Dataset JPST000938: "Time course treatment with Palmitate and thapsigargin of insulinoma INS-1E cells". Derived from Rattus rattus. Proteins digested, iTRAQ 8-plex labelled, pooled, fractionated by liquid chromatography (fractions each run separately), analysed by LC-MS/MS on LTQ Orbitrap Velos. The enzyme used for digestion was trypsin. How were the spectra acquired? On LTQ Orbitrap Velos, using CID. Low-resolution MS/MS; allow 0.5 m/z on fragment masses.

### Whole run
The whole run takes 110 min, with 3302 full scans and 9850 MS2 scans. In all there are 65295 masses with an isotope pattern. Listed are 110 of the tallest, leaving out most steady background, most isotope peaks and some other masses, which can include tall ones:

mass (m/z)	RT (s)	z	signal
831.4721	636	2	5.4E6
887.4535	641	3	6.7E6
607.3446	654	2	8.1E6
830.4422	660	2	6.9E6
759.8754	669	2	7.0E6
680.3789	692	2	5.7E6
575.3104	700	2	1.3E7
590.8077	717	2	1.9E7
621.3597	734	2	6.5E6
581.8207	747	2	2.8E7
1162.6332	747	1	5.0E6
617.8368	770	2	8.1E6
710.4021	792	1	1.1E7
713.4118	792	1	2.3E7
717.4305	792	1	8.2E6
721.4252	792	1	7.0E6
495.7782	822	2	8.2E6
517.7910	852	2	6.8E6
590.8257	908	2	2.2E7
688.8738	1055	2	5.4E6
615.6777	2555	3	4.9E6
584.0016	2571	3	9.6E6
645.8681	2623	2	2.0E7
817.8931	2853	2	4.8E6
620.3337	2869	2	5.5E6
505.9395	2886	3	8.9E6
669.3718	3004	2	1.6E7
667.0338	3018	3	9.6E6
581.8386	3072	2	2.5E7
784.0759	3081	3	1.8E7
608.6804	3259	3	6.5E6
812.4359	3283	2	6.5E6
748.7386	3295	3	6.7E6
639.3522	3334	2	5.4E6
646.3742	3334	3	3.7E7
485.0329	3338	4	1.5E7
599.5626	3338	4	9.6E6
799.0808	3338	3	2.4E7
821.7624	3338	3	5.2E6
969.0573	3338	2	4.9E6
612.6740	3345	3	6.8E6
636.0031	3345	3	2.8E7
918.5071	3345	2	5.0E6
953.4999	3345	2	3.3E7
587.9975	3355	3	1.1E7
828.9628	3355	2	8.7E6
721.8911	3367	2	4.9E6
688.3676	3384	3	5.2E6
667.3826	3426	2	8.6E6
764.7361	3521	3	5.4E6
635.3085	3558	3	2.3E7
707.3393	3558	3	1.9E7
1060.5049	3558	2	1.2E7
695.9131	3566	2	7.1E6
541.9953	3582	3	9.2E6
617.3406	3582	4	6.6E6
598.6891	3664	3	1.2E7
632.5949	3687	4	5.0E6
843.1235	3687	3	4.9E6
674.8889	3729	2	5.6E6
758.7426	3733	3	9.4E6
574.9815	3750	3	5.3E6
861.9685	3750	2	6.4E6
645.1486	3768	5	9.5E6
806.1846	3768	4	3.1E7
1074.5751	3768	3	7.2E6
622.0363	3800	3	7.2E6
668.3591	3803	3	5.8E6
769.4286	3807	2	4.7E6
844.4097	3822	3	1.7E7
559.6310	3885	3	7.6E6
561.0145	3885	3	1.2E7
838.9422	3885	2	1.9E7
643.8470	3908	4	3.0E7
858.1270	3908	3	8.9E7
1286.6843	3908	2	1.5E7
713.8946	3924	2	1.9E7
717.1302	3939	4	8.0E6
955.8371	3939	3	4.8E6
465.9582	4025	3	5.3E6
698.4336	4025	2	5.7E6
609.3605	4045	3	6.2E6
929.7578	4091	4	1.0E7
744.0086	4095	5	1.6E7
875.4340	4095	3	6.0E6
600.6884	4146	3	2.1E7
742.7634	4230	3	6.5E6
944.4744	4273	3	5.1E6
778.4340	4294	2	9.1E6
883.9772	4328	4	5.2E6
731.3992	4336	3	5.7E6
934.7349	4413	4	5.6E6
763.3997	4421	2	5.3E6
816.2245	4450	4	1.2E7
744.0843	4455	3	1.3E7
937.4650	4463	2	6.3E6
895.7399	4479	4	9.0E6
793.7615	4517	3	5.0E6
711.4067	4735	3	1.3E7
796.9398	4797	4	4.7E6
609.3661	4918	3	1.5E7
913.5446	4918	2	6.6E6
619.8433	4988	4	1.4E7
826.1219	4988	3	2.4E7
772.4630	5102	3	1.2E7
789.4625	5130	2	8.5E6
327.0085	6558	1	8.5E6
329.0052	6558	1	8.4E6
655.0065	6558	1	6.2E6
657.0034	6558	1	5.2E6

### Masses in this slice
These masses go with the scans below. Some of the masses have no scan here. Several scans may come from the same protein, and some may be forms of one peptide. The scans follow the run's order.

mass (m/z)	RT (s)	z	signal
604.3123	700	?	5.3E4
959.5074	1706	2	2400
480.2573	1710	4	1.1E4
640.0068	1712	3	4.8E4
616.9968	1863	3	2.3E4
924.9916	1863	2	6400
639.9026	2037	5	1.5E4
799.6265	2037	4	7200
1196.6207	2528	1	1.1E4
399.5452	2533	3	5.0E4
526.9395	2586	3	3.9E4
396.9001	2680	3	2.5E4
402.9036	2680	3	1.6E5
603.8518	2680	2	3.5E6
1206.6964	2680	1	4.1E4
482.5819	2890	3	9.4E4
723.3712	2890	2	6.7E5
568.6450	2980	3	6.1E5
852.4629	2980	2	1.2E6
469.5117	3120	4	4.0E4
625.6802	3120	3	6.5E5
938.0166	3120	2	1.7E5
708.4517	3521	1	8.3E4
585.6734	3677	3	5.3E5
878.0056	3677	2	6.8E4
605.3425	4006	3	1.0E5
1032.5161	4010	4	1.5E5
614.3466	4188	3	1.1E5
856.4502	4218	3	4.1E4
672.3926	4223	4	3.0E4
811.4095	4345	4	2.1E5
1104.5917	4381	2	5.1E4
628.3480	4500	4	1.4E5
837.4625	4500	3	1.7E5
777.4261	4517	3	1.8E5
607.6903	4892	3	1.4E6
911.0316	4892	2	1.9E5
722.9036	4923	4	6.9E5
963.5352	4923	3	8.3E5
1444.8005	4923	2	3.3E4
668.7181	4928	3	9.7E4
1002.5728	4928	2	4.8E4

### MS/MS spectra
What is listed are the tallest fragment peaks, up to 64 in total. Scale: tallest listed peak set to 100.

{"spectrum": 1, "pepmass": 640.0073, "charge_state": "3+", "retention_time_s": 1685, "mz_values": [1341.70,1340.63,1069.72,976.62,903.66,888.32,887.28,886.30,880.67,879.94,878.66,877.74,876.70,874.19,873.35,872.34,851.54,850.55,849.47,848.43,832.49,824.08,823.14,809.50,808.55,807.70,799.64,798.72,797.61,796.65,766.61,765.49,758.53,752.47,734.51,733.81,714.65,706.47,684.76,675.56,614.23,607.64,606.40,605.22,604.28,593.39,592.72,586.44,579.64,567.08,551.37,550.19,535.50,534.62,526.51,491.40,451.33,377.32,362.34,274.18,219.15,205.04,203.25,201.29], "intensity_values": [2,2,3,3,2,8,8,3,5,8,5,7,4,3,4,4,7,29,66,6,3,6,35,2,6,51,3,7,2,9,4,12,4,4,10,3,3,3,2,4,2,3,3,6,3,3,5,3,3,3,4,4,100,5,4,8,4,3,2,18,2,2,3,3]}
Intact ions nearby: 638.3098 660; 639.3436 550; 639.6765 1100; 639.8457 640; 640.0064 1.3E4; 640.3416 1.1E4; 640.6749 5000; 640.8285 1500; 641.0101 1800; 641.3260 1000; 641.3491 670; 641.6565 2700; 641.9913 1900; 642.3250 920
Top candidate: (+304.21)-GENEN(+0.98)SK(+304.21)FEVR
Conf.: secure
Other contenders: none in contention
Protein: Secretogranin-1 (Chgb, O35314, Rattus norvegicus)
Peak labels: 274.18 (y2) | 362.34 (b1) | 491.40 (b2) | 535.50 (y6 2+) | 714.65 (y9 2+) | 734.51 (b4) | 758.53 (b8 2+) | 823.14 (b9 2+) | 849.47 (b5) | 850.55 (b5 iso1) | 1069.72 (y6)

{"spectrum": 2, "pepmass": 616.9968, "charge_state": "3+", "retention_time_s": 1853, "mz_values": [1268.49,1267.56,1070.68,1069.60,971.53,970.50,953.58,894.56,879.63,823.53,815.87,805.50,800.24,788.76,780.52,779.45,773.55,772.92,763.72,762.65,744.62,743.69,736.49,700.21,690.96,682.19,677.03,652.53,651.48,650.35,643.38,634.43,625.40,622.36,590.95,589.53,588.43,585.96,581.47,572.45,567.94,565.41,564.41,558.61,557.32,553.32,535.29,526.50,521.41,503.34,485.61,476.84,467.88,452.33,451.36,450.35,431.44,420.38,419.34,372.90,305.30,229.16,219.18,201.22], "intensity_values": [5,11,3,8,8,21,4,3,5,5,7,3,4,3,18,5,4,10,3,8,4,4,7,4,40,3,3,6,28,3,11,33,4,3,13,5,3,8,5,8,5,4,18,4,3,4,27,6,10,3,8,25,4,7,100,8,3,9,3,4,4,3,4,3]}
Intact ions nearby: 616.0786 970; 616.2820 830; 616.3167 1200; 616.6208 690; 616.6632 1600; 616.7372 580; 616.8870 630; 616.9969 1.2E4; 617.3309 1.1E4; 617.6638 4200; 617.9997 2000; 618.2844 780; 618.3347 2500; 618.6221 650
Top candidate: (+304.21)-DTTNSM(+15.99)VESIK(+304.21)
Conf.: secure
Other contenders: none in contention
Protein: Oxysterol-binding protein (Osbpl9, A0A8I6ANM6, Rattus norvegicus)
Peak labels: 420.38 (b1) | 451.36 (y1) | 452.33 (y1 iso1) | 476.84 (b6-H2O 2+) | 485.61 (b6 2+) | 503.34 (b2-H2O) | 521.41 (b2) | 535.29 (b7 2+) | 557.32 (y7 2+) | 564.41 (y2) | 565.41 (y2 iso1) | 590.95 (b8-H2O 2+) | 622.36 (b3) | 634.43 (b9-H2O 2+ or y3-NH3) | 643.38 (b9 2+) | 651.48 (y3) | 652.53 (y3 iso1) | 690.96 (b10-H2O 2+) | 736.49 (b4) | 780.52 (y4) | 823.53 (b5) | 879.63 (y5) | 970.50 (b6) | 971.53 (b6 iso1) | 1069.60 (b7) | 1070.68 (b7 iso1) | 1267.56 (b9-H2O) | 1268.49 (b9-H2O iso1)

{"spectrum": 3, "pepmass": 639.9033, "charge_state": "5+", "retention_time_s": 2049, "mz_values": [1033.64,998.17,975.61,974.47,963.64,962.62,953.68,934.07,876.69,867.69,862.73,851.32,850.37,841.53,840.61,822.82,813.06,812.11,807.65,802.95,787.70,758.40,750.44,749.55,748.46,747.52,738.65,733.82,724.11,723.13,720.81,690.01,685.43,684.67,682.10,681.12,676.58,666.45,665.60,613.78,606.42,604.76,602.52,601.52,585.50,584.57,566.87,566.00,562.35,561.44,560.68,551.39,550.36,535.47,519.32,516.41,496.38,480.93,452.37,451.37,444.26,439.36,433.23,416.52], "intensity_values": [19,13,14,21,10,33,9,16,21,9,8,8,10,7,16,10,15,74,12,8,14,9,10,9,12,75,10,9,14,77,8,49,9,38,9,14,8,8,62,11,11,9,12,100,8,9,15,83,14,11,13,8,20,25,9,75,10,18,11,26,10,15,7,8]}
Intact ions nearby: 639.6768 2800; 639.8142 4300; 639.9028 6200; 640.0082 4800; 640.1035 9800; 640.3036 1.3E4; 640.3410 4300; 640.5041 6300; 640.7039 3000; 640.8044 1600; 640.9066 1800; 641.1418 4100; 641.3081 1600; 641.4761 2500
Top candidate: (+304.21)-QEHYEEEEDEEDGAAVAEK(+304.21)SHR
Conf.: secure
Other contenders: none in contention
Protein: Golgi integral membrane protein 4 (Golim4, Q5BJK8, Rattus norvegicus)
Peak labels: 416.52 (y4 2+) | 433.23 (b1) | 496.38 (b5 2+) | 516.41 (y6 2+) | 562.35 (b2) | 566.00 (y7 2+) | 601.52 (y8 2+) | 665.60 (y10 2+) | 690.01 (b8 2+) | 723.13 (y11 2+) | 747.52 (b9 2+) | 787.70 (y12 2+) | 812.11 (b10 2+) | 876.69 (b11 2+) | 934.07 (b12 2+) | 962.62 (b13 2+) | 998.17 (b14 2+) | 1033.64 (b15 2+)

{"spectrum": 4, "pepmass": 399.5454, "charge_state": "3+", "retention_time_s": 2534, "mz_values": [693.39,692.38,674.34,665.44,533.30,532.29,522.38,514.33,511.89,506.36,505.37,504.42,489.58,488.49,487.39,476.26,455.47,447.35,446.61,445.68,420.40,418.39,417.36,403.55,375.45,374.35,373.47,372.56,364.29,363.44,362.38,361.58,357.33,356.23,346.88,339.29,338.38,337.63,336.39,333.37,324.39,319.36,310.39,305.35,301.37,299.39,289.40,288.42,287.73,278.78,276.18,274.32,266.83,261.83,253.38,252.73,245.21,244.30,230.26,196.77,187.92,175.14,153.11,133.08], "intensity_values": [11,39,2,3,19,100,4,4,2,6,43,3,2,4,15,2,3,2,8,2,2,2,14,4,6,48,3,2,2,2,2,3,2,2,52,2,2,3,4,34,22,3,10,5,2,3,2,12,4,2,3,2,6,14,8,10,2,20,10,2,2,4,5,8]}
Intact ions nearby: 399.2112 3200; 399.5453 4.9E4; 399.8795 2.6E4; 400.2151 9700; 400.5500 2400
Top candidate: (+304.21)-SLC(+57.02)DELR
Conf.: secure
Other contenders: none in contention
Protein: Microtubule-associated protein 1S (Map1s, P0C5W1, Rattus norvegicus)
Peak labels: 175.14 (y1) | 266.83 (y4 2+) | 288.42 (y2) | 333.37 (b3 2+) | 346.88 (y5 2+) | 417.36 (y3) | 418.39 (y3 iso1) | 487.39 (b2-H2O) | 488.49 (b2-H2O iso1) | 505.37 (b2) | 506.36 (b2 iso1) | 532.29 (y4) | 533.30 (y4 iso1) | 665.44 (b3) | 692.38 (y5) | 693.39 (y5 iso1)

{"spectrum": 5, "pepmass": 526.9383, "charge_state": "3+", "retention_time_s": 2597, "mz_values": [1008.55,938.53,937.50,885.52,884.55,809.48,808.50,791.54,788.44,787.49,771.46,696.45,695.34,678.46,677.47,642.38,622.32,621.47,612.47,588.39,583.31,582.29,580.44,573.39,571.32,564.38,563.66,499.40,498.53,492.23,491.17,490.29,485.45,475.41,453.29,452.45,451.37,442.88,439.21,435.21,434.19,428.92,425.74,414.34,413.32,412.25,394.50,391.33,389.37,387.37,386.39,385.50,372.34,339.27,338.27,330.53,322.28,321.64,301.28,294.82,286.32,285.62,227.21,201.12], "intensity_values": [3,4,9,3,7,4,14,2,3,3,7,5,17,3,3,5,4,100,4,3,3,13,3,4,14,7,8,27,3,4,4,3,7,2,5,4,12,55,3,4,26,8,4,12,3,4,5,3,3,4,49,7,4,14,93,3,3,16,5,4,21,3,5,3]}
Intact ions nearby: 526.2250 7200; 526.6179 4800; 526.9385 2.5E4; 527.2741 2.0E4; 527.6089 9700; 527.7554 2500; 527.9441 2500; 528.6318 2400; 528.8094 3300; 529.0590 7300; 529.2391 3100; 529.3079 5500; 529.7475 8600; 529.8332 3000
Top candidate: (+304.21)-EHAELIEDYR
Conf.: secure
Other contenders: none in contention
Protein: [histone H3]-lysine(4) N-methyltransferase (Kmt2c, A0ABK0LYY3, Rattus norvegicus)
Peak labels: 286.32 (b2 2+) | 321.64 (b3 2+) | 338.27 (y2) | 386.39 (b4 2+) | 434.19 (b1) | 442.88 (b5 2+) | 453.29 (y3) | 499.40 (b6 2+) | 563.66 (b7 2+) | 571.32 (b2) | 573.39 (y9 2+) | 582.29 (y4) | 583.31 (y4 iso1) | 621.47 (b8 2+) | 642.38 (b3) | 695.34 (y5) | 696.45 (y5 iso1) | 771.46 (b4) | 808.50 (y6) | 809.48 (y6 iso1) | 884.55 (b5) | 885.52 (b5 iso1) | 937.50 (y7) | 938.53 (y7 iso1) | 1008.55 (y8)

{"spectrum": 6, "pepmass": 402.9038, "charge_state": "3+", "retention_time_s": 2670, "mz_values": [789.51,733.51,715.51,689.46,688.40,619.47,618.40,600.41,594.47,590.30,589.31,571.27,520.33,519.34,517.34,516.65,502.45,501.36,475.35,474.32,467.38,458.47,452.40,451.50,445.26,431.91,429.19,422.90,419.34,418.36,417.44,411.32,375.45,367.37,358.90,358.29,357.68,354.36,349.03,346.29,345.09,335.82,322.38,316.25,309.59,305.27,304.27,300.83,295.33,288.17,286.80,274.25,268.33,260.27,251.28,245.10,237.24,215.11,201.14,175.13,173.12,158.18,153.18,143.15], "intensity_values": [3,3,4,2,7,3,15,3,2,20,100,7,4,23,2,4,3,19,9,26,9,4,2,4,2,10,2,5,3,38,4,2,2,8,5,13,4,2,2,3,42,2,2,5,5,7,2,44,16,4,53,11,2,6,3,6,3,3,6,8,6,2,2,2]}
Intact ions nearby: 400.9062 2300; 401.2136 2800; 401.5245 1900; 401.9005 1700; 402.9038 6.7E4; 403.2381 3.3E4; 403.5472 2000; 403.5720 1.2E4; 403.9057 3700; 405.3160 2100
Top candidate: (+304.21)-LTVDEAVR
Conf.: secure
Other contenders: none in contention
Protein: Plectin (Plec, P30427, Rattus norvegicus)
Peak labels: 173.12 (y3 2+) | 175.13 (y1) | 274.25 (y2) | 295.33 (y5 2+) | 345.09 (y3 or y6 2+) | 358.29 (b4-H2O 2+) | 367.37 (b4 2+) | 418.36 (b1) | 419.34 (b1 iso1) | 431.91 (b5 2+) | 467.38 (b6 2+) | 474.32 (y4) | 475.35 (y4 iso1) | 501.36 (b2-H2O) | 502.45 (b2-H2O iso1) | 519.34 (b2) | 520.33 (b2 iso1) | 571.27 (y5-H2O) | 589.31 (y5) | 590.30 (y5 iso1) | 600.41 (b3-H2O) | 618.40 (b3) | 619.47 (b3 iso1) | 688.40 (y6) | 689.46 (y6 iso1) | 733.51 (b4) | 789.51 (y7)

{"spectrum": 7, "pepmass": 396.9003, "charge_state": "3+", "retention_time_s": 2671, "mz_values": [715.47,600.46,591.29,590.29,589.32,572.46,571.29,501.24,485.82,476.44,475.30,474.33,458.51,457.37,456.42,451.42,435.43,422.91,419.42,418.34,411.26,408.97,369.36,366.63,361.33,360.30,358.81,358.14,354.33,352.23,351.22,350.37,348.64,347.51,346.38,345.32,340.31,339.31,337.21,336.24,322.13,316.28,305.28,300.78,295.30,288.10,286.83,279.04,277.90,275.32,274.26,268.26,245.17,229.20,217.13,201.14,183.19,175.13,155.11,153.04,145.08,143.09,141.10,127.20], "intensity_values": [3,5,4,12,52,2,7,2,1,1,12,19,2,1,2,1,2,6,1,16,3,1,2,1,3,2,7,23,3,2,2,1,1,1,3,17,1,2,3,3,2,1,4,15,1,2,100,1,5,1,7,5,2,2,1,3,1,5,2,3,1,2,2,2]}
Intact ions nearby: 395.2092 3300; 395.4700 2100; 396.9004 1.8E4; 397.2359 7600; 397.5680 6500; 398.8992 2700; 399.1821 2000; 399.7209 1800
Relative to scan 6, this peptide measures about 18.01 Da lighter. Recurring here: that scan's b1, y1, y2, y4 and y5. Moved by the same mass, divided by the ion's charge: that scan's b3 to 600.46, b4 to 715.47, b4 2+ to 358.14, b5 2+ to 422.91.
Top candidate: (+304.21)-LT(-18.01)VDEAVR
Conf.: probable
Other contenders: none in contention
Protein: Plectin (Plec, P30427, Rattus norvegicus)
Peak labels: 175.13 (y1) | 274.26 (y2) | 300.78 (b3 2+) | 345.32 (y3) | 358.14 (b4 2+) | 418.34 (b1) | 419.42 (b1 iso1) | 422.91 (b5 2+) | 474.33 (y4) | 571.29 (y5-H2O) | 589.32 (y5) | 590.29 (y5 iso1) | 600.46 (b3) | 715.47 (b4)

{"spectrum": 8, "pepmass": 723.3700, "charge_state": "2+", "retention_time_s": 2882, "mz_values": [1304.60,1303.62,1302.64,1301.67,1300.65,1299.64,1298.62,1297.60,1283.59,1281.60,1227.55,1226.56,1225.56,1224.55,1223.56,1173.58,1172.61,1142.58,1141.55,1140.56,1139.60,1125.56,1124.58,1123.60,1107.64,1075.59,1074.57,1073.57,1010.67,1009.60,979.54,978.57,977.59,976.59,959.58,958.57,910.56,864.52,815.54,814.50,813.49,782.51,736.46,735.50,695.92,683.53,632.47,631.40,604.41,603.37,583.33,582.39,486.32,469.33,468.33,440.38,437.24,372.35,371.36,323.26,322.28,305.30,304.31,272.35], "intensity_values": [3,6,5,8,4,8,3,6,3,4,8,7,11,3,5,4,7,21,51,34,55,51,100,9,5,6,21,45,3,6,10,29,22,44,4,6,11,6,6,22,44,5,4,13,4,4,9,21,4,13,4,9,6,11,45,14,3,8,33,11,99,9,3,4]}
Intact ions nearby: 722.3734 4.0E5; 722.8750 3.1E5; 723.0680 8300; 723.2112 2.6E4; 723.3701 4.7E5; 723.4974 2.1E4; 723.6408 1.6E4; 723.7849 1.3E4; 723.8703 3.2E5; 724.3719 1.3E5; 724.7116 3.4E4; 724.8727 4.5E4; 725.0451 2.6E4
Top candidate: (+304.21)-YNEAQVDFR
Conf.: secure
Other contenders: none in contention
Protein: Syntaxin-3 (Stx3, Q08849, Rattus norvegicus)
Peak labels: 304.31 (y2-H2O) | 305.30 (y2-NH3) | 322.28 (y2) | 437.24 (y3) | 440.38 (a1) | 468.33 (b1) | 469.33 (b1 iso1) | 582.39 (b2) | 583.33 (b2 iso1) | 683.53 (a3) | 735.50 (y6) | 736.46 (y6 iso1) | 782.51 (b4) | 864.52 (y7) | 910.56 (b5) | 978.57 (y8) | 979.54 (y8 iso1) | 1009.60 (b6) | 1010.67 (b6 iso1) | 1107.64 (b7-NH3) | 1124.58 (b7) | 1125.56 (b7 iso1)

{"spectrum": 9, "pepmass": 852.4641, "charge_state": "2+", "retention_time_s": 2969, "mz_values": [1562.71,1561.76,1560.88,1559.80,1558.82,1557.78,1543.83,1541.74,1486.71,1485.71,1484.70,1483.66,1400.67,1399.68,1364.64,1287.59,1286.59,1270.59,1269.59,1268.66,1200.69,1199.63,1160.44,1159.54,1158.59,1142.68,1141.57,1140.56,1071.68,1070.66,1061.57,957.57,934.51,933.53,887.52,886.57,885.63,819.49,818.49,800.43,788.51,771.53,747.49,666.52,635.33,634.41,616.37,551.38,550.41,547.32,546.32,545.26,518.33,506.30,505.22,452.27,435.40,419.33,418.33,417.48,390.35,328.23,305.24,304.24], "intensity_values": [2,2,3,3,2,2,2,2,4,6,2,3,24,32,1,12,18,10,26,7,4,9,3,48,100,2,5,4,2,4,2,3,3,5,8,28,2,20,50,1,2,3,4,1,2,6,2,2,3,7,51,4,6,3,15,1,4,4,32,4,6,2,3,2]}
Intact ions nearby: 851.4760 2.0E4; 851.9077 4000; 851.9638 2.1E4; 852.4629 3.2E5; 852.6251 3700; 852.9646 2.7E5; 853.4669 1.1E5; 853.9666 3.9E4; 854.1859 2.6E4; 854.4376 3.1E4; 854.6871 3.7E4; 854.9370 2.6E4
Top candidate: (+304.21)-LQPQDALETQTR
Conf.: secure
Other contenders: none in contention
Protein: mRNA cap guanine-N(7) methyltransferase (Rnmt, Q5U2U7, Rattus norvegicus)
Peak labels: 390.35 (a1) | 418.33 (b1) | 419.33 (b1 iso1) | 505.22 (y4) | 506.30 (y4 iso1) | 518.33 (a2) | 546.32 (b2) | 547.32 (b2 iso1) | 634.41 (y5) | 635.33 (y5 iso1) | 747.49 (y6) | 771.53 (b4) | 800.43 (y7-H2O) | 818.49 (y7) | 819.49 (y7 iso1) | 886.57 (b5) | 887.52 (b5 iso1) | 933.53 (y8) | 934.51 (y8 iso1) | 957.57 (b6) | 1070.66 (b7) | 1071.68 (b7 iso1) | 1140.56 (y10-H2O) | 1141.57 (y10-NH3) | 1142.68 (y10-NH3 iso1) | 1158.59 (y10) | 1159.54 (y10 iso1) | 1199.63 (b8) | 1200.69 (b8 iso1) | 1268.66 (y11-H2O) | 1269.59 (y11-NH3) | 1270.59 (y11-NH3 iso1) | 1286.59 (y11) | 1287.59 (y11 iso1)

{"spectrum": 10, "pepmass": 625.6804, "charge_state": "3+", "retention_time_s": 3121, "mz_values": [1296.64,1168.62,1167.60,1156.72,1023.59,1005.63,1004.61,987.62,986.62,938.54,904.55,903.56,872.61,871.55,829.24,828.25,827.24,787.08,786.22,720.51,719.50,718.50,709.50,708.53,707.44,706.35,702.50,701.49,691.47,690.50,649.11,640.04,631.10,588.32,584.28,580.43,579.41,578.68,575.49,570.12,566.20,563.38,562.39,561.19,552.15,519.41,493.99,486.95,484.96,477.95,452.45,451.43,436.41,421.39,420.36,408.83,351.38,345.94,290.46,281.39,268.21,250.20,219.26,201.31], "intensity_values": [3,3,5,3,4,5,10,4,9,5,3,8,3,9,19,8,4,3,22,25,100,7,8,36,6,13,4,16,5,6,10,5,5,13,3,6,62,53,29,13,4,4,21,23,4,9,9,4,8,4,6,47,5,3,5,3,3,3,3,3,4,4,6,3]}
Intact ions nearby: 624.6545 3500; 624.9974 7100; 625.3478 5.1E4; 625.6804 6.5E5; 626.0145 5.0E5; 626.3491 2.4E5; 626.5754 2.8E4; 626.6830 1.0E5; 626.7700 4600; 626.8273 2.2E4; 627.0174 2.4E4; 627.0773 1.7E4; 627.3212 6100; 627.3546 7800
Top candidate: (+304.21)-DVSLPSTYEQK(+304.21)
Conf.: secure
Other contenders: none in contention
Protein: EH domain binding protein 1 (Ehbp1, F1LVX2, Rattus norvegicus)
Peak labels: 408.83 (b5 2+) | 420.36 (b1) | 436.41 (y4 2+) | 451.43 (y1) | 486.95 (y5 2+) | 493.99 (b7-H2O 2+) | 519.41 (b2) | 570.12 (y7-H2O 2+) | 575.49 (b8-H2O 2+) | 578.68 (y7 2+) | 579.41 (y2) | 580.43 (y2 iso1) | 588.32 (b3-H2O) | 640.04 (b9-H2O 2+) | 649.11 (b9 2+) | 690.50 (y3-H2O) | 701.49 (b4-H2O) | 702.50 (b4-H2O iso1) | 708.53 (y3) | 709.50 (y3 iso1) | 719.50 (b4) | 720.51 (b4 iso1) | 871.55 (y4) | 872.61 (y4 iso1) | 903.56 (b6) | 904.55 (b6 iso1) | 986.62 (b7-H2O) | 987.62 (b7-H2O iso1) | 1004.61 (b7) | 1005.63 (b7 iso1) | 1156.72 (y7) | 1167.60 (b8) | 1168.62 (b8 iso1) | 1296.64 (b9)

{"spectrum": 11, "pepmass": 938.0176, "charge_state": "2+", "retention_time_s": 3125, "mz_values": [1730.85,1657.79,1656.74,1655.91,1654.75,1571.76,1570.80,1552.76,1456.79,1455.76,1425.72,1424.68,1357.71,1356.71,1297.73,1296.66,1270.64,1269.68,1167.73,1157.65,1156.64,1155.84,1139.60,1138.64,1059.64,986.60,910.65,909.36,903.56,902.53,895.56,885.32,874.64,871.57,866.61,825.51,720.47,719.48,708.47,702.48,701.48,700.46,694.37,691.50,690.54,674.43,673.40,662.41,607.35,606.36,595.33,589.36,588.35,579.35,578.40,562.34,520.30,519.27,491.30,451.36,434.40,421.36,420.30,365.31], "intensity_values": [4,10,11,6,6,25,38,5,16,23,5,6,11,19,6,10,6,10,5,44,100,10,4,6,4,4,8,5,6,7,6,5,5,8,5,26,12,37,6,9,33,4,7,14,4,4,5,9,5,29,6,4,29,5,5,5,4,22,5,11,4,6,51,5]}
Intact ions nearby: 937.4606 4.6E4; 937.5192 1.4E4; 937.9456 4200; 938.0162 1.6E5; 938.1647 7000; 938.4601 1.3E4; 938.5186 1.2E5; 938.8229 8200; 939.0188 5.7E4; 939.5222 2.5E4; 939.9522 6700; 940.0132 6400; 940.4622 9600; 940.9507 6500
Same neutral mass as scan 10, at another charge and at about the same time. Recurring here: scan 10's b6, b8, b9, y1, y2, y3, y4 and y7.
Top candidate: (+304.21)-DVSLPSTYEQK(+304.21)
Conf.: secure
Other contenders: none in contention
Protein: EH domain binding protein 1 (Ehbp1, F1LVX2, Rattus norvegicus)
Peak labels: 420.30 (b1) | 421.36 (b1 iso1) | 434.40 (y1-NH3) | 451.36 (y1) | 491.30 (a2) | 519.27 (b2) | 520.30 (b2 iso1) | 562.34 (y2-NH3) | 578.40 (a3) | 579.35 (y2) | 588.35 (b3-H2O) | 606.36 (b3) | 607.35 (b3 iso1) | 690.54 (y3-H2O) | 691.50 (a4) | 701.48 (b4-H2O) | 702.48 (b4-H2O iso1) | 708.47 (y3) | 719.48 (b4) | 720.47 (b4 iso1) | 871.57 (y4) | 903.56 (b6) | 986.60 (b7-H2O) | 1059.64 (y6) | 1138.64 (y7-H2O) | 1156.64 (y7) | 1157.65 (y7 iso1) | 1167.73 (b8) | 1269.68 (y8) | 1270.64 (y8 iso1) | 1296.66 (b9) | 1297.73 (b9 iso1) | 1356.71 (y9) | 1357.71 (y9 iso1) | 1424.68 (b10) | 1425.72 (b10 iso1) | 1455.76 (y10) | 1456.79 (y10 iso1)

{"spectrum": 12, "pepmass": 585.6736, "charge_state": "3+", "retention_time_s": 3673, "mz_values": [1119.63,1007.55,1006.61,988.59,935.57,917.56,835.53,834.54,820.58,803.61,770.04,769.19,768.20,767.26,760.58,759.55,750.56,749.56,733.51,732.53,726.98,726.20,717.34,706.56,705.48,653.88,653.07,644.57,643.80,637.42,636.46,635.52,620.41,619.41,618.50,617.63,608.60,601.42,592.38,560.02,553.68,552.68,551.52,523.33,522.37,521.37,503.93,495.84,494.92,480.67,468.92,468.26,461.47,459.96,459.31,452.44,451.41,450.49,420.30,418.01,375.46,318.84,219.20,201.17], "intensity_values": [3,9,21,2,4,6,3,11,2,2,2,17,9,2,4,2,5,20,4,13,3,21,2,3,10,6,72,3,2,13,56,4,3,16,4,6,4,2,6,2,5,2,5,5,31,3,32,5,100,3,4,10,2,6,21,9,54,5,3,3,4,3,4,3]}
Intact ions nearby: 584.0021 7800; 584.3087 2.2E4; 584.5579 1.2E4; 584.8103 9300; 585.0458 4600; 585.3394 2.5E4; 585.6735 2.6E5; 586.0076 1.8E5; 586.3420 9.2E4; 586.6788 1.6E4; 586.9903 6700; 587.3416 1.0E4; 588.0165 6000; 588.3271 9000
Top candidate: (+304.21)-DTALETALNAK(+304.21)
Conf.: secure
Other contenders: none in contention
Protein: SWI/SNF-related matrix-associated actin-dependent regulator of chromatin subfamily A member 4 (Smarca4, Q8K1P7, Rattus norvegicus)
Peak labels: 318.84 (y3 2+) | 420.30 (b1) | 451.41 (y1) | 452.44 (y1 iso1) | 459.31 (b6-H2O 2+) | 461.47 (y6 2+) | 468.26 (b6 2+) | 494.92 (b7-H2O 2+) | 503.93 (b7 2+) | 521.37 (b2) | 522.37 (y2) | 523.33 (y2 iso1) | 592.38 (b3) | 619.41 (y3-NH3) | 620.41 (y3-NH3 iso1) | 636.46 (y3) | 637.42 (y3 iso1) | 653.07 (b10 2+) | 705.48 (b4) | 706.56 (b4 iso1) | 732.53 (y4-NH3) | 733.51 (y4-NH3 iso1) | 749.56 (y4) | 750.56 (y4 iso1) | 820.58 (y5) | 834.54 (b5) | 835.53 (b5 iso1) | 917.56 (b6-H2O) | 935.57 (b6) | 988.59 (b7-H2O) | 1006.61 (b7) | 1007.55 (b7 iso1) | 1119.63 (b8)

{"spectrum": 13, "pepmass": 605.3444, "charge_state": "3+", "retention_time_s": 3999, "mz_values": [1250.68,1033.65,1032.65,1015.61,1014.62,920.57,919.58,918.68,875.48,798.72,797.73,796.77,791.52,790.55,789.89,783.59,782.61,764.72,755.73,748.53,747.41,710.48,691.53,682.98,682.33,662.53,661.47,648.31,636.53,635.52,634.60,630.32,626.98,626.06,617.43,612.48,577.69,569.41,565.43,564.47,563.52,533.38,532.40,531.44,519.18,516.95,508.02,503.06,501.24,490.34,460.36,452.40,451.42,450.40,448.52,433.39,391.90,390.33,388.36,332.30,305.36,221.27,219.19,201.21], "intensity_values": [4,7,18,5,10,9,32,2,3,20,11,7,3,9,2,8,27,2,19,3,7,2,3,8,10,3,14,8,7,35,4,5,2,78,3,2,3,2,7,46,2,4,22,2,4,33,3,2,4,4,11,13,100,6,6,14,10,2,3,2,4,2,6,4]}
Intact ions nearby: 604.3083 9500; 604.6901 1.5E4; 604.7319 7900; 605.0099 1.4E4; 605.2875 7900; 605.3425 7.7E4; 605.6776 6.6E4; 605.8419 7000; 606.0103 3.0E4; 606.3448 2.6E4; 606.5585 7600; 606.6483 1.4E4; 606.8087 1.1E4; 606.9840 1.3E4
Top candidate: (+304.21)-QVEEEIM(+15.99)ALK(+304.21)
Conf.: secure
Other contenders: none in contention
Protein: Plectin (Plec, P30427, Rattus norvegicus)
Peak labels: 391.90 (y4 2+) | 433.39 (b1) | 448.52 (y5 2+) | 451.42 (y1) | 452.40 (y1 iso1) | 460.36 (b5 2+) | 508.02 (b6-H2O 2+) | 516.95 (b6 2+) | 532.40 (b2) | 533.38 (b2 iso1) | 564.47 (y2) | 565.43 (y2 iso1) | 626.06 (b8 2+) | 635.52 (y3) | 636.53 (y3 iso1) | 661.47 (b3) | 662.53 (b3 iso1) | 682.33 (b9 2+ or y9-H2O 2+) | 691.53 (y9 2+) | 782.61 (y4) | 783.59 (y4 iso1) | 790.55 (b4) | 791.52 (b4 iso1) | 919.58 (b5) | 920.57 (b5 iso1) | 1014.62 (b6-H2O) | 1032.65 (b6) | 1033.65 (b6 iso1) | 1250.68 (b8)

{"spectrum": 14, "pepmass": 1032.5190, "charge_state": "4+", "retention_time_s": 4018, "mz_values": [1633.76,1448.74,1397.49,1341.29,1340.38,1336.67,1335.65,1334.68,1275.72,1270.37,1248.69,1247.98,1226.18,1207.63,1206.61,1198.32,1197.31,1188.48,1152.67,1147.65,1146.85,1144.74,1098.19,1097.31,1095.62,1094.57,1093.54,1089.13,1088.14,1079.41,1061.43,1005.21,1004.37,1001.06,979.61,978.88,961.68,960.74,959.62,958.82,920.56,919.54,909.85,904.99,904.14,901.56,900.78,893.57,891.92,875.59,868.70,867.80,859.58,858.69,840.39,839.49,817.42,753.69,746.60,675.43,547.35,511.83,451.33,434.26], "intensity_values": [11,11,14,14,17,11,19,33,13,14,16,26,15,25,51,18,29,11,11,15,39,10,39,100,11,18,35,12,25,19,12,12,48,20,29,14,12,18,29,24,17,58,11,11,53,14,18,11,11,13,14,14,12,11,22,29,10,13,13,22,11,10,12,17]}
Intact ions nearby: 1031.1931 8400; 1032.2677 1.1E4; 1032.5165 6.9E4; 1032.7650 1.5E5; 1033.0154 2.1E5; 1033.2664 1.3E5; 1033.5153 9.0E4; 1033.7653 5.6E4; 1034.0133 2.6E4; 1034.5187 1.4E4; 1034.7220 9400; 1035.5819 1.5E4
Top candidate: (+304.21)-ELQAM(+15.99)EALQNGQTTVEGSIEGQSAGAASHAM(+15.99)IEK(+304.21)
Conf.: secure
Other contenders: none in contention
Protein: Unk zinc finger (Unk, D3ZV40, Rattus norvegicus)
Peak labels: 434.26 (b1) | 451.33 (y1) | 547.35 (b2) | 675.43 (b3 or y3-H2O) | 839.49 (y14 2+) | 893.57 (b5 or y5-H2O) | 904.14 (y15 2+) | 1004.37 (y17 2+) | 1088.14 (y19-H2O 2+) | 1093.54 (b7) | 1094.57 (b7 iso1) | 1097.31 (y19 2+) | 1146.85 (y20 2+) | 1197.31 (y21 2+) | 1206.61 (y8 or b8) | 1334.68 (y10 or b9) | 1340.38 (y24 2+) | 1397.49 (y25 2+ or b24 2+) | 1448.74 (b10) | 1633.76 (b12)

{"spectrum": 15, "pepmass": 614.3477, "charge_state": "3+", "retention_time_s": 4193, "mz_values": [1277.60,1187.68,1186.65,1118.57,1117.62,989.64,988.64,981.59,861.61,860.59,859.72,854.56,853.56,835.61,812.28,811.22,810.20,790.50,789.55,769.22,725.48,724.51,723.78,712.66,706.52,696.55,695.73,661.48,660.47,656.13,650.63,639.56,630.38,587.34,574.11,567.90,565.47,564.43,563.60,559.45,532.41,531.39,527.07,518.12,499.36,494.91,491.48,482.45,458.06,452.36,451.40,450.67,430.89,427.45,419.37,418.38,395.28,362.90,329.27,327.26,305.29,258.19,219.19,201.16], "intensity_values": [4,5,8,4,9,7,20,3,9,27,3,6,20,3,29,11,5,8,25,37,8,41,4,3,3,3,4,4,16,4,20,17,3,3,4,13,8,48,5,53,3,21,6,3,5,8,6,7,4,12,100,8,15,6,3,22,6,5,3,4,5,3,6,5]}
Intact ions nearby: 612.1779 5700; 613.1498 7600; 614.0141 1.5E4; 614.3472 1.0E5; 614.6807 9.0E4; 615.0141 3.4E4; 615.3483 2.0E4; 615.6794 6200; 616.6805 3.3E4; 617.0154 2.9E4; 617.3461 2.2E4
Top candidate: (+304.21)-LLEEAQEC(+57.02)LK(+304.21)
Conf.: secure
Other contenders: none in contention
Protein: Centromere/kinetochore protein zw10 homolog (Zw10, Q4V8C2, Rattus norvegicus)
Peak labels: 362.90 (y3 2+) | 418.38 (b1) | 419.37 (b1 iso1) | 427.45 (y4 2+) | 430.89 (b5 2+) | 451.40 (y1) | 452.36 (y1 iso1) | 491.48 (y5 2+) | 494.91 (b6 2+) | 527.07 (y6 2+) | 531.39 (b2) | 532.41 (b2 iso1) | 559.45 (b7 2+) | 564.43 (y2) | 565.47 (y2 iso1) | 630.38 (b8-H2O 2+) | 639.56 (b8 2+) | 656.13 (y8 2+) | 660.47 (b3) | 661.48 (b3 iso1) | 706.52 (y3-H2O) | 712.66 (y9 2+) | 724.51 (y3) | 725.48 (y3 iso1) | 789.55 (b4) | 790.50 (b4 iso1) | 835.61 (y4-H2O) | 853.56 (y4) | 854.56 (y4 iso1) | 860.59 (b5) | 861.61 (b5 iso1) | 981.59 (y5) | 988.64 (b6) | 989.64 (b6 iso1) | 1117.62 (b7) | 1118.57 (b7 iso1) | 1277.60 (b8)

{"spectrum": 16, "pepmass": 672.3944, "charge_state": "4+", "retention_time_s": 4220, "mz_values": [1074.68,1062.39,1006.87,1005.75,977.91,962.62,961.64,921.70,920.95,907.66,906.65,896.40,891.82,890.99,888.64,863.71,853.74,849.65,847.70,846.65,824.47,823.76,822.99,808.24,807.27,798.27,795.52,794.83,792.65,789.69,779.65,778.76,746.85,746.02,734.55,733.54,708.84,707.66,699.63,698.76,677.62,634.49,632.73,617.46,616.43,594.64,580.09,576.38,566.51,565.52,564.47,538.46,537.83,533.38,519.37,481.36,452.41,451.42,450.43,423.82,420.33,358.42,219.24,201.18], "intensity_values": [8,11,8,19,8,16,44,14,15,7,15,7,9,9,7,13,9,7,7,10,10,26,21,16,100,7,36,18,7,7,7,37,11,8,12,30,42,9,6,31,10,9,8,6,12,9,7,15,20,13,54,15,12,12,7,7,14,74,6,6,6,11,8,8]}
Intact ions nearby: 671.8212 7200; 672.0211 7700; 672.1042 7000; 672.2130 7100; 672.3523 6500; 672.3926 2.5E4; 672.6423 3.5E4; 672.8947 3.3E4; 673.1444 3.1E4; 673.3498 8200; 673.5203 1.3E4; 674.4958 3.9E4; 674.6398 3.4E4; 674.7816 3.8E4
Top candidate: (+304.21)-DITVLDLGC(+57.02)GK(+304.21)GGDLLK(+304.21)
Conf.: secure
Other contenders: none in contention
Protein: mRNA cap guanine-N(7) methyltransferase (Rnmt, Q5U2U7, Rattus norvegicus)
Peak labels: 420.33 (b1) | 451.42 (y1) | 452.41 (y1 iso1) | 481.36 (b6 2+) | 533.38 (b2) | 564.47 (y2) | 565.52 (y2 iso1) | 566.51 (b8 2+) | 576.38 (y11 3+) | 616.43 (b3-H2O) | 617.46 (b3-H2O iso1) | 634.49 (b3) | 677.62 (y3) | 698.76 (y8 2+) | 733.54 (b4) | 734.55 (b4 iso1) | 778.76 (y9 2+) | 792.65 (y4) | 807.27 (y10 2+) | 846.65 (b5) | 847.70 (b5 iso1) | 849.65 (y5) | 863.71 (y11 2+) | 888.64 (y6-H2O) | 890.99 (b11 2+) | 906.65 (y6) | 907.66 (y6 iso1) | 961.64 (b6) | 962.62 (b6 iso1) | 977.91 (y13 2+) | 1005.75 (b14 2+) | 1062.39 (b15 2+) | 1074.68 (b7)

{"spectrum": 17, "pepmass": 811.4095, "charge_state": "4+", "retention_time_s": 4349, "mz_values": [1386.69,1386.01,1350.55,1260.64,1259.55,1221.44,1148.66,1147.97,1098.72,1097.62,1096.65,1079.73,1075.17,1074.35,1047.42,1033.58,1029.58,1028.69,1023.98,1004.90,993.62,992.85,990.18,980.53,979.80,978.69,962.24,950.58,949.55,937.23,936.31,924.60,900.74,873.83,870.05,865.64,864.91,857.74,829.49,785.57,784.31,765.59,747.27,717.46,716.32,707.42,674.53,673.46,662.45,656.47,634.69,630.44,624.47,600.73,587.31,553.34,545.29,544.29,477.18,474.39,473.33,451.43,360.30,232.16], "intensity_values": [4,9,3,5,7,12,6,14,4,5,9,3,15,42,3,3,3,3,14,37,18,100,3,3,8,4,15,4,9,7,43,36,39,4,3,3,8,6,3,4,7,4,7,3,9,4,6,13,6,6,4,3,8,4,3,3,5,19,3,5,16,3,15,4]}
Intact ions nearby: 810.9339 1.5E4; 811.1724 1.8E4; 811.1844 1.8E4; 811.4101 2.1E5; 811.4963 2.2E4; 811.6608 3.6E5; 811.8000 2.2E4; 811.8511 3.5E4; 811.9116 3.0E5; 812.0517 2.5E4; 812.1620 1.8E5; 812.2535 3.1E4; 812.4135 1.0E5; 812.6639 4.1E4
Top candidate: (+304.21)-SISDK(+304.21)QQW(+31.99)DAAIYFM(+15.99)EEALQGR
Conf.: probable
Other contenders: none in contention
Protein: Dynamin-like GTPase OPA1, mitochondrial (Opa1, Q2TA68, Rattus norvegicus)
Peak labels: 232.16 (y2) | 360.30 (y3) | 473.33 (y4) | 474.39 (y4 iso1) | 544.29 (y5) | 545.29 (y5 iso1) | 630.44 (y10 2+) | 656.47 (y6-NH3) | 673.46 (y6) | 674.53 (y6 iso1) | 707.42 (b4) | 864.91 (b9 2+) | 900.74 (b10 2+) | 924.60 (y15 2+) | 936.31 (b11 2+) | 949.55 (y8) | 950.58 (y8 iso1) | 979.80 (y16-H2O 2+) | 992.85 (b12 2+) | 1074.35 (b13 2+) | 1096.65 (y9) | 1097.62 (y9 iso1) | 1147.97 (b14 2+) | 1221.44 (b15 2+) | 1386.01 (b18 2+)

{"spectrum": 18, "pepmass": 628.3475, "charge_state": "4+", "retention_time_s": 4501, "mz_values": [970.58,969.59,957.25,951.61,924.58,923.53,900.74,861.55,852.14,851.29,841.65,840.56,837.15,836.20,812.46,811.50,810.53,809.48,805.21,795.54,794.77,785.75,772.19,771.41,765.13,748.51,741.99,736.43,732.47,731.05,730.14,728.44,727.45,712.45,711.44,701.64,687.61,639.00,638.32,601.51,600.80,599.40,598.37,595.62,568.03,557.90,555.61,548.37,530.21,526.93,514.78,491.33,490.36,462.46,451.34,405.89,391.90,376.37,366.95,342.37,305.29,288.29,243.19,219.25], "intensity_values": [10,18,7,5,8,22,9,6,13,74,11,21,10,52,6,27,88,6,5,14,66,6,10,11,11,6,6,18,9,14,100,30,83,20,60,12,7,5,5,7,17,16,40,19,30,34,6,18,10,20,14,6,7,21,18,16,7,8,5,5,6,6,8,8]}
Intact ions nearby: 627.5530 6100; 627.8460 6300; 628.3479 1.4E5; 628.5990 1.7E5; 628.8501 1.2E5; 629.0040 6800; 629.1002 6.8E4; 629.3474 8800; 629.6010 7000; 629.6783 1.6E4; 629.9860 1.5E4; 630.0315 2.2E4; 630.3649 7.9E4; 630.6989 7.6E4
Top candidate: (+304.21)-ADGYVLEGK(+304.21)ELEFYLR
Conf.: secure
Other contenders: none in contention
Protein: Small ribosomal subunit protein eS8 (Rps8, P62243, Rattus norvegicus)
Peak labels: 288.29 (y2) | 376.37 (b1) | 451.34 (y3) | 548.37 (b3) | 555.61 (b8 2+) | 568.03 (y11 3+) | 598.37 (y4) | 599.40 (y4 iso1) | 600.80 (y12 3+) | 701.64 (y8 2+) | 711.44 (b4) | 712.45 (b4 iso1) | 727.45 (y5) | 728.44 (y5 iso1) | 730.14 (y9 2+) | 771.41 (b9 2+) | 794.77 (y10 2+) | 810.53 (b5) | 811.50 (b5 iso1) | 836.20 (b10 2+) | 840.56 (y6) | 841.65 (y6 iso1) | 851.29 (y11 2+) | 900.74 (y12 2+) | 923.53 (b6) | 924.58 (b6 iso1) | 951.61 (y7-H2O) | 957.25 (b12 2+) | 969.59 (y7) | 970.58 (y7 iso1)

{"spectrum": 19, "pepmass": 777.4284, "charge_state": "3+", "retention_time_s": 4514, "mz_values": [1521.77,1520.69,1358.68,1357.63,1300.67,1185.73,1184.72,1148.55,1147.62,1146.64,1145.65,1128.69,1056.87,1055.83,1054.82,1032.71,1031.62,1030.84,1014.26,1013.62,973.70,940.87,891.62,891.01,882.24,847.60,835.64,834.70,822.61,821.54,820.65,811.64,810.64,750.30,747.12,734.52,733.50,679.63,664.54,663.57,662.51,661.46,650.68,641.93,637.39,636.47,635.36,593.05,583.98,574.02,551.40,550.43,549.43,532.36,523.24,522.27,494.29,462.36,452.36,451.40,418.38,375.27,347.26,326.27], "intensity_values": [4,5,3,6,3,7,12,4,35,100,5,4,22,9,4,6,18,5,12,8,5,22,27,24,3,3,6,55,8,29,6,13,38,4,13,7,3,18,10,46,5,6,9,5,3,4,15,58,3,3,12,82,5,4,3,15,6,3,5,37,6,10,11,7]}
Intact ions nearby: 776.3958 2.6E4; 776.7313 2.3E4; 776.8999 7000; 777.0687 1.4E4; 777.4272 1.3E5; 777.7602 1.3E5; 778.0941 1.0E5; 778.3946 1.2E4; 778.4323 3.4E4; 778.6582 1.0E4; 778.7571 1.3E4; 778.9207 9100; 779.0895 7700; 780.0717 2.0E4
Top candidate: (+304.21)-LNEC(+57.02)PLDPGGYFIVK(+304.21)
Conf.: secure
Other contenders: none in contention
Protein: DNA-directed RNA polymerase subunit beta (Polr3b, A0ABK0L8N3, Rattus norvegicus)
Peak labels: 418.38 (b1) | 451.40 (y1) | 452.36 (y1 iso1) | 550.43 (y2) | 551.40 (y2 iso1) | 574.02 (b7 2+) | 593.05 (y8 2+) | 650.68 (y9 2+) | 661.46 (b3) | 663.57 (y3) | 664.54 (y3 iso1) | 679.63 (b10 2+) | 810.64 (y4) | 811.64 (y4 iso1) | 821.54 (b4) | 822.61 (b4 iso1) | 834.70 (b12 2+) | 891.01 (b13 2+ or y13-H2O 2+) | 940.87 (b14 2+) | 973.70 (y5) | 1013.62 (b6-H2O or y6-NH3) | 1030.84 (y6) | 1031.62 (b6) | 1032.71 (b6 iso1) | 1128.69 (b7-H2O) | 1146.64 (b7) | 1147.62 (b7 iso1) | 1184.72 (y8) | 1185.73 (y8 iso1) | 1300.67 (b9) | 1357.63 (b10) | 1358.68 (b10 iso1) | 1520.69 (b11) | 1521.77 (b11 iso1)

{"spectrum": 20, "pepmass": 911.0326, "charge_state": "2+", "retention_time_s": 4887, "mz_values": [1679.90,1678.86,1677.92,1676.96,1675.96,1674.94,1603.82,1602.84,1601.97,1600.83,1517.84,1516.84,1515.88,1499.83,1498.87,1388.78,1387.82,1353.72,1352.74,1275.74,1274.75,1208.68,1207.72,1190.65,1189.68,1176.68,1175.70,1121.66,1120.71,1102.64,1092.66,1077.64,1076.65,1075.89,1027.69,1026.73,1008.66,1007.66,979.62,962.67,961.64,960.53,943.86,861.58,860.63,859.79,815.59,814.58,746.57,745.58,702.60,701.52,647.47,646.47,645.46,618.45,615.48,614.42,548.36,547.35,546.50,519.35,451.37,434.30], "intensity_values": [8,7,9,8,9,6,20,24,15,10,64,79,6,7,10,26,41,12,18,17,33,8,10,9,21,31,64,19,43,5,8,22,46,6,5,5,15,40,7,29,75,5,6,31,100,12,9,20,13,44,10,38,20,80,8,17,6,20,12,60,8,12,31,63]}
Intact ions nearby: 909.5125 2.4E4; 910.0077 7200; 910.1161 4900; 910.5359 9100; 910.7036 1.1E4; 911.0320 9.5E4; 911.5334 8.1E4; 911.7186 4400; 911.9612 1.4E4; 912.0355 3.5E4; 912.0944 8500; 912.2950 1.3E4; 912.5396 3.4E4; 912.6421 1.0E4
Top candidate: (+304.21)-ELVVDFLSYK(+304.21)
Conf.: secure
Other contenders: none in contention
Protein: Bcl-2-like protein 1 (Bcl2l1, P53563, Rattus norvegicus)
Peak labels: 434.30 (b1) | 451.37 (y1) | 519.35 (a2) | 547.35 (b2) | 548.36 (b2 iso1) | 614.42 (y2) | 615.48 (y2 iso1) | 618.45 (a3) | 646.47 (b3) | 647.47 (b3 iso1) | 701.52 (y3) | 702.60 (y3 iso1) | 745.58 (b4) | 746.57 (b4 iso1) | 814.58 (y4) | 815.59 (y4 iso1) | 860.63 (b5) | 861.58 (b5 iso1) | 961.64 (y5) | 962.67 (y5 iso1) | 979.62 (a6) | 1007.66 (b6) | 1008.66 (b6 iso1) | 1076.65 (y6) | 1077.64 (y6 iso1) | 1102.64 (b7-H2O) | 1120.71 (b7) | 1121.66 (b7 iso1) | 1175.70 (y7) | 1176.68 (y7 iso1) | 1189.68 (b8-H2O) | 1190.65 (b8-H2O iso1) | 1207.72 (b8) | 1208.68 (b8 iso1) | 1274.75 (y8) | 1275.74 (y8 iso1) | 1352.74 (b9-H2O) | 1353.72 (b9-H2O iso1) | 1387.82 (y9) | 1388.78 (y9 iso1)

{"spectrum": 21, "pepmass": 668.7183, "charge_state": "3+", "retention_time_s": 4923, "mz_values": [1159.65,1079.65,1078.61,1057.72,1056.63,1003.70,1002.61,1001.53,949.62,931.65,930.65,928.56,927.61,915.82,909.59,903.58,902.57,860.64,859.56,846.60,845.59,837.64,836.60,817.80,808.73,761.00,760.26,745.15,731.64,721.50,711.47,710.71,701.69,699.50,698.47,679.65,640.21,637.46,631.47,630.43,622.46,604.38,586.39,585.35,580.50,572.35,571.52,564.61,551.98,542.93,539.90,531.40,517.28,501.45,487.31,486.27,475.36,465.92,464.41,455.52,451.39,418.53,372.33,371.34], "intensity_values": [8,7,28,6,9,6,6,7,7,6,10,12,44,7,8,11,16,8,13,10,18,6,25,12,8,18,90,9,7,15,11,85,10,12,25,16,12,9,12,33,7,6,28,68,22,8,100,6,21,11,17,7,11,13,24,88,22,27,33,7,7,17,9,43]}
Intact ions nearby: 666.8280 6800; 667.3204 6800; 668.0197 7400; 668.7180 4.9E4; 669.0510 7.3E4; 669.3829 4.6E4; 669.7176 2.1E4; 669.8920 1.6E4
Top candidate: (+304.21)-LLEAQAATGFLVDPVR
Conf.: secure
Other contenders: none in contention
Protein: Plectin (Plec, P30427, Rattus norvegicus)
Peak labels: 371.34 (y3) | 372.33 (y3 iso1) | 486.27 (y4) | 487.31 (y4 iso1) | 531.40 (b2) | 542.93 (b8-H2O 2+) | 551.98 (b8 2+) | 571.52 (b9-H2O 2+) | 580.50 (b9 2+) | 585.35 (y5) | 586.39 (y5 iso1) | 637.46 (y12 2+) | 698.47 (y6) | 699.50 (y6 iso1) | 701.69 (b11-H2O 2+) | 710.71 (b11 2+) | 731.64 (b4) | 760.26 (b12 2+) | 808.73 (b13-H2O 2+) | 817.80 (b13 2+) | 845.59 (y7) | 846.60 (y7 iso1) | 859.56 (b5) | 860.64 (b5 iso1) | 902.57 (y8) | 903.58 (y8 iso1) | 915.82 (b15 2+) | 930.65 (b6) | 931.65 (b6 iso1) | 1001.53 (b7) | 1056.63 (y10-H2O) | 1057.72 (y10-H2O iso1) | 1159.65 (b9)

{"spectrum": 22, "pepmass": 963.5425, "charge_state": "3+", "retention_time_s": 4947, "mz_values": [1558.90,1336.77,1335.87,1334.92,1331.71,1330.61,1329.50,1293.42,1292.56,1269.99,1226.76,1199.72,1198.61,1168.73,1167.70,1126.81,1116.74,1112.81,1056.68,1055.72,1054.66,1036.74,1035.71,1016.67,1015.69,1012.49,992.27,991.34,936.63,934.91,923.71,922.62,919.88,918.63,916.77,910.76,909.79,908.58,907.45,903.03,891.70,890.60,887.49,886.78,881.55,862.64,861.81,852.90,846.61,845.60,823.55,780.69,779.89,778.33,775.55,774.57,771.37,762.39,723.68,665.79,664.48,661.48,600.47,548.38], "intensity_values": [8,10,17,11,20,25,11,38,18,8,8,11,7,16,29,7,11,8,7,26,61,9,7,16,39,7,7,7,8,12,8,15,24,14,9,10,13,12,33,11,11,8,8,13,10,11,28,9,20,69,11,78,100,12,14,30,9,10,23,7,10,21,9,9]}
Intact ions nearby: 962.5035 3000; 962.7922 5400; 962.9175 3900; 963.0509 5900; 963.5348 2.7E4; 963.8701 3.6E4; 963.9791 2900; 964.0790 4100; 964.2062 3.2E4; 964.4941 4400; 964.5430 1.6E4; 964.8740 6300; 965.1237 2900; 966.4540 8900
Top candidate: (+304.21)-ENIIAVATTNNLYIFQDK(+304.21)VN
Conf.: probable
Other contenders: none in contention
Protein: Serine/threonine-protein phosphatase 2A 55 kDa regulatory subunit B alpha isoform (Ppp2r2a, P36876, Rattus norvegicus)
Peak labels: 548.38 (b2) | 661.48 (b3) | 664.48 (y3) | 665.79 (y8 2+) | 723.68 (b11 2+) | 774.57 (b4) | 775.55 (b4 iso1) | 779.89 (b12 2+ or y10 2+) | 845.60 (b5) | 846.61 (b5 iso1) | 861.81 (b13 2+) | 890.60 (y5-NH3) | 907.45 (y5) | 908.58 (y5 iso1) | 1015.69 (b7) | 1016.67 (b7 iso1) | 1054.66 (y6) | 1116.74 (b8) | 1167.70 (y7) | 1168.73 (y7 iso1) | 1199.72 (b9-H2O) | 1329.50 (b18 2+) | 1558.90 (b12)

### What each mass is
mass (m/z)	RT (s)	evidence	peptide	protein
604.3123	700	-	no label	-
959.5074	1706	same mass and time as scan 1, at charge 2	(+304.21)-GENEN(+0.98)SK(+304.21)FEVR	Chgb
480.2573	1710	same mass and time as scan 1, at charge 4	(+304.21)-GENEN(+0.98)SK(+304.21)FEVR	Chgb
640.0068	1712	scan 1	(+304.21)-GENEN(+0.98)SK(+304.21)FEVR	Chgb
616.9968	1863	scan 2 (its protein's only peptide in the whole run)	(+304.21)-DTTNSM(+15.99)VESIK(+304.21)	Osbpl9 (rests on one peptide)
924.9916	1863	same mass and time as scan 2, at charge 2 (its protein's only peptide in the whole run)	(+304.21)-DTTNSM(+15.99)VESIK(+304.21)	Osbpl9 (rests on one peptide)
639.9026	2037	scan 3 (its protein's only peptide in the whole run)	(+304.21)-QEHYEEEEDEEDGAAVAEK(+304.21)SHR	Golim4 (rests on one peptide)
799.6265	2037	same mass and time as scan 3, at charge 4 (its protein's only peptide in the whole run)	(+304.21)-QEHYEEEEDEEDGAAVAEK(+304.21)SHR	Golim4 (rests on one peptide)
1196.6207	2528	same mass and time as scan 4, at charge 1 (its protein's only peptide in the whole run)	(+304.21)-SLC(+57.02)DELR	Map1s (rests on one peptide)
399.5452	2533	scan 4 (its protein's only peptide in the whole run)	(+304.21)-SLC(+57.02)DELR	Map1s (rests on one peptide)
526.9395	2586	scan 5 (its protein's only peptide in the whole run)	(+304.21)-EHAELIEDYR	Kmt2c (rests on one peptide)
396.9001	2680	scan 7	(+304.21)-LT(-18.01)VDEAVR	Plec
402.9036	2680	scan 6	(+304.21)-LTVDEAVR	Plec
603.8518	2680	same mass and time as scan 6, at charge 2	(+304.21)-LTVDEAVR	Plec
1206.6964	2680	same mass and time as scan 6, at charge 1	(+304.21)-LTVDEAVR	Plec
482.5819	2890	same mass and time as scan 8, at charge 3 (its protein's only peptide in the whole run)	(+304.21)-YNEAQVDFR	Stx3 (rests on one peptide)
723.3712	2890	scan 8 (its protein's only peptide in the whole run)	(+304.21)-YNEAQVDFR	Stx3 (rests on one peptide)
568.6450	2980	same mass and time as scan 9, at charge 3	(+304.21)-LQPQDALETQTR	Rnmt
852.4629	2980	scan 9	(+304.21)-LQPQDALETQTR	Rnmt
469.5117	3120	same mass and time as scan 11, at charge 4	(+304.21)-DVSLPSTYEQK(+304.21)	Ehbp1
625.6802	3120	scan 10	(+304.21)-DVSLPSTYEQK(+304.21)	Ehbp1
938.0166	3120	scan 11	(+304.21)-DVSLPSTYEQK(+304.21)	Ehbp1
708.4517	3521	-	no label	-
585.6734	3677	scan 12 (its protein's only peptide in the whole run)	(+304.21)-DTALETALNAK(+304.21)	Smarca4 (rests on one peptide)
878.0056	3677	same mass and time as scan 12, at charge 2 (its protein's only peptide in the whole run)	(+304.21)-DTALETALNAK(+304.21)	Smarca4 (rests on one peptide)
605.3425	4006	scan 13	(+304.21)-QVEEEIM(+15.99)ALK(+304.21)	Plec
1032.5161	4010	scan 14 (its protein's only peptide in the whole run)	(+304.21)-ELQAM(+15.99)EALQNGQTTVEGSIEGQSAGAASHAM(+15.99)IEK(+304.21)	Unk (rests on one peptide)
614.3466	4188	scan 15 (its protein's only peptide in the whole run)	(+304.21)-LLEEAQEC(+57.02)LK(+304.21)	Zw10 (rests on one peptide)
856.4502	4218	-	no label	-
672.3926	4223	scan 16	(+304.21)-DITVLDLGC(+57.02)GK(+304.21)GGDLLK(+304.21)	Rnmt
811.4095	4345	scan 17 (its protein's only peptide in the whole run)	(+304.21)-SISDK(+304.21)QQW(+31.99)DAAIYFM(+15.99)EEALQGR	Opa1 (rests on one peptide)
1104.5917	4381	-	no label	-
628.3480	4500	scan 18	(+304.21)-ADGYVLEGK(+304.21)ELEFYLR	Rps8
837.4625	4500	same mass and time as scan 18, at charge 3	(+304.21)-ADGYVLEGK(+304.21)ELEFYLR	Rps8
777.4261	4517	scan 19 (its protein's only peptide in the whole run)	(+304.21)-LNEC(+57.02)PLDPGGYFIVK(+304.21)	Polr3b (rests on one peptide)
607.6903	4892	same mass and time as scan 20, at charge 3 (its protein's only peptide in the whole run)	(+304.21)-ELVVDFLSYK(+304.21)	Bcl2l1 (rests on one peptide)
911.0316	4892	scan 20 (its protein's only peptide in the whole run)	(+304.21)-ELVVDFLSYK(+304.21)	Bcl2l1 (rests on one peptide)
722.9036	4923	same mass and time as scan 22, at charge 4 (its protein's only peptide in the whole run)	(+304.21)-ENIIAVATTNNLYIFQDK(+304.21)VN	Ppp2r2a (rests on one peptide)
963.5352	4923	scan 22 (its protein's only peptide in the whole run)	(+304.21)-ENIIAVATTNNLYIFQDK(+304.21)VN	Ppp2r2a (rests on one peptide)
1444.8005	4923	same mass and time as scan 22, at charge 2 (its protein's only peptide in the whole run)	(+304.21)-ENIIAVATTNNLYIFQDK(+304.21)VN	Ppp2r2a (rests on one peptide)
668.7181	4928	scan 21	(+304.21)-LLEAQAATGFLVDPVR	Plec
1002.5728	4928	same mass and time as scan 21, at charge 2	(+304.21)-LLEAQAATGFLVDPVR	Plec

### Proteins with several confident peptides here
- Scans 6, 7, 13 and 21: 3 peptides of Plectin (Plec, P30427, Rattus norvegicus). These scans cover residues 2062-2071, 3216-3223 and 3528-3543 of its 4687 residues.
- Scans 9 and 16: 2 peptides of mRNA cap guanine-N(7) methyltransferase (Rnmt, Q5U2U7, Rattus norvegicus). These scans cover residues 110-121 and 183-199 of its 461 residues.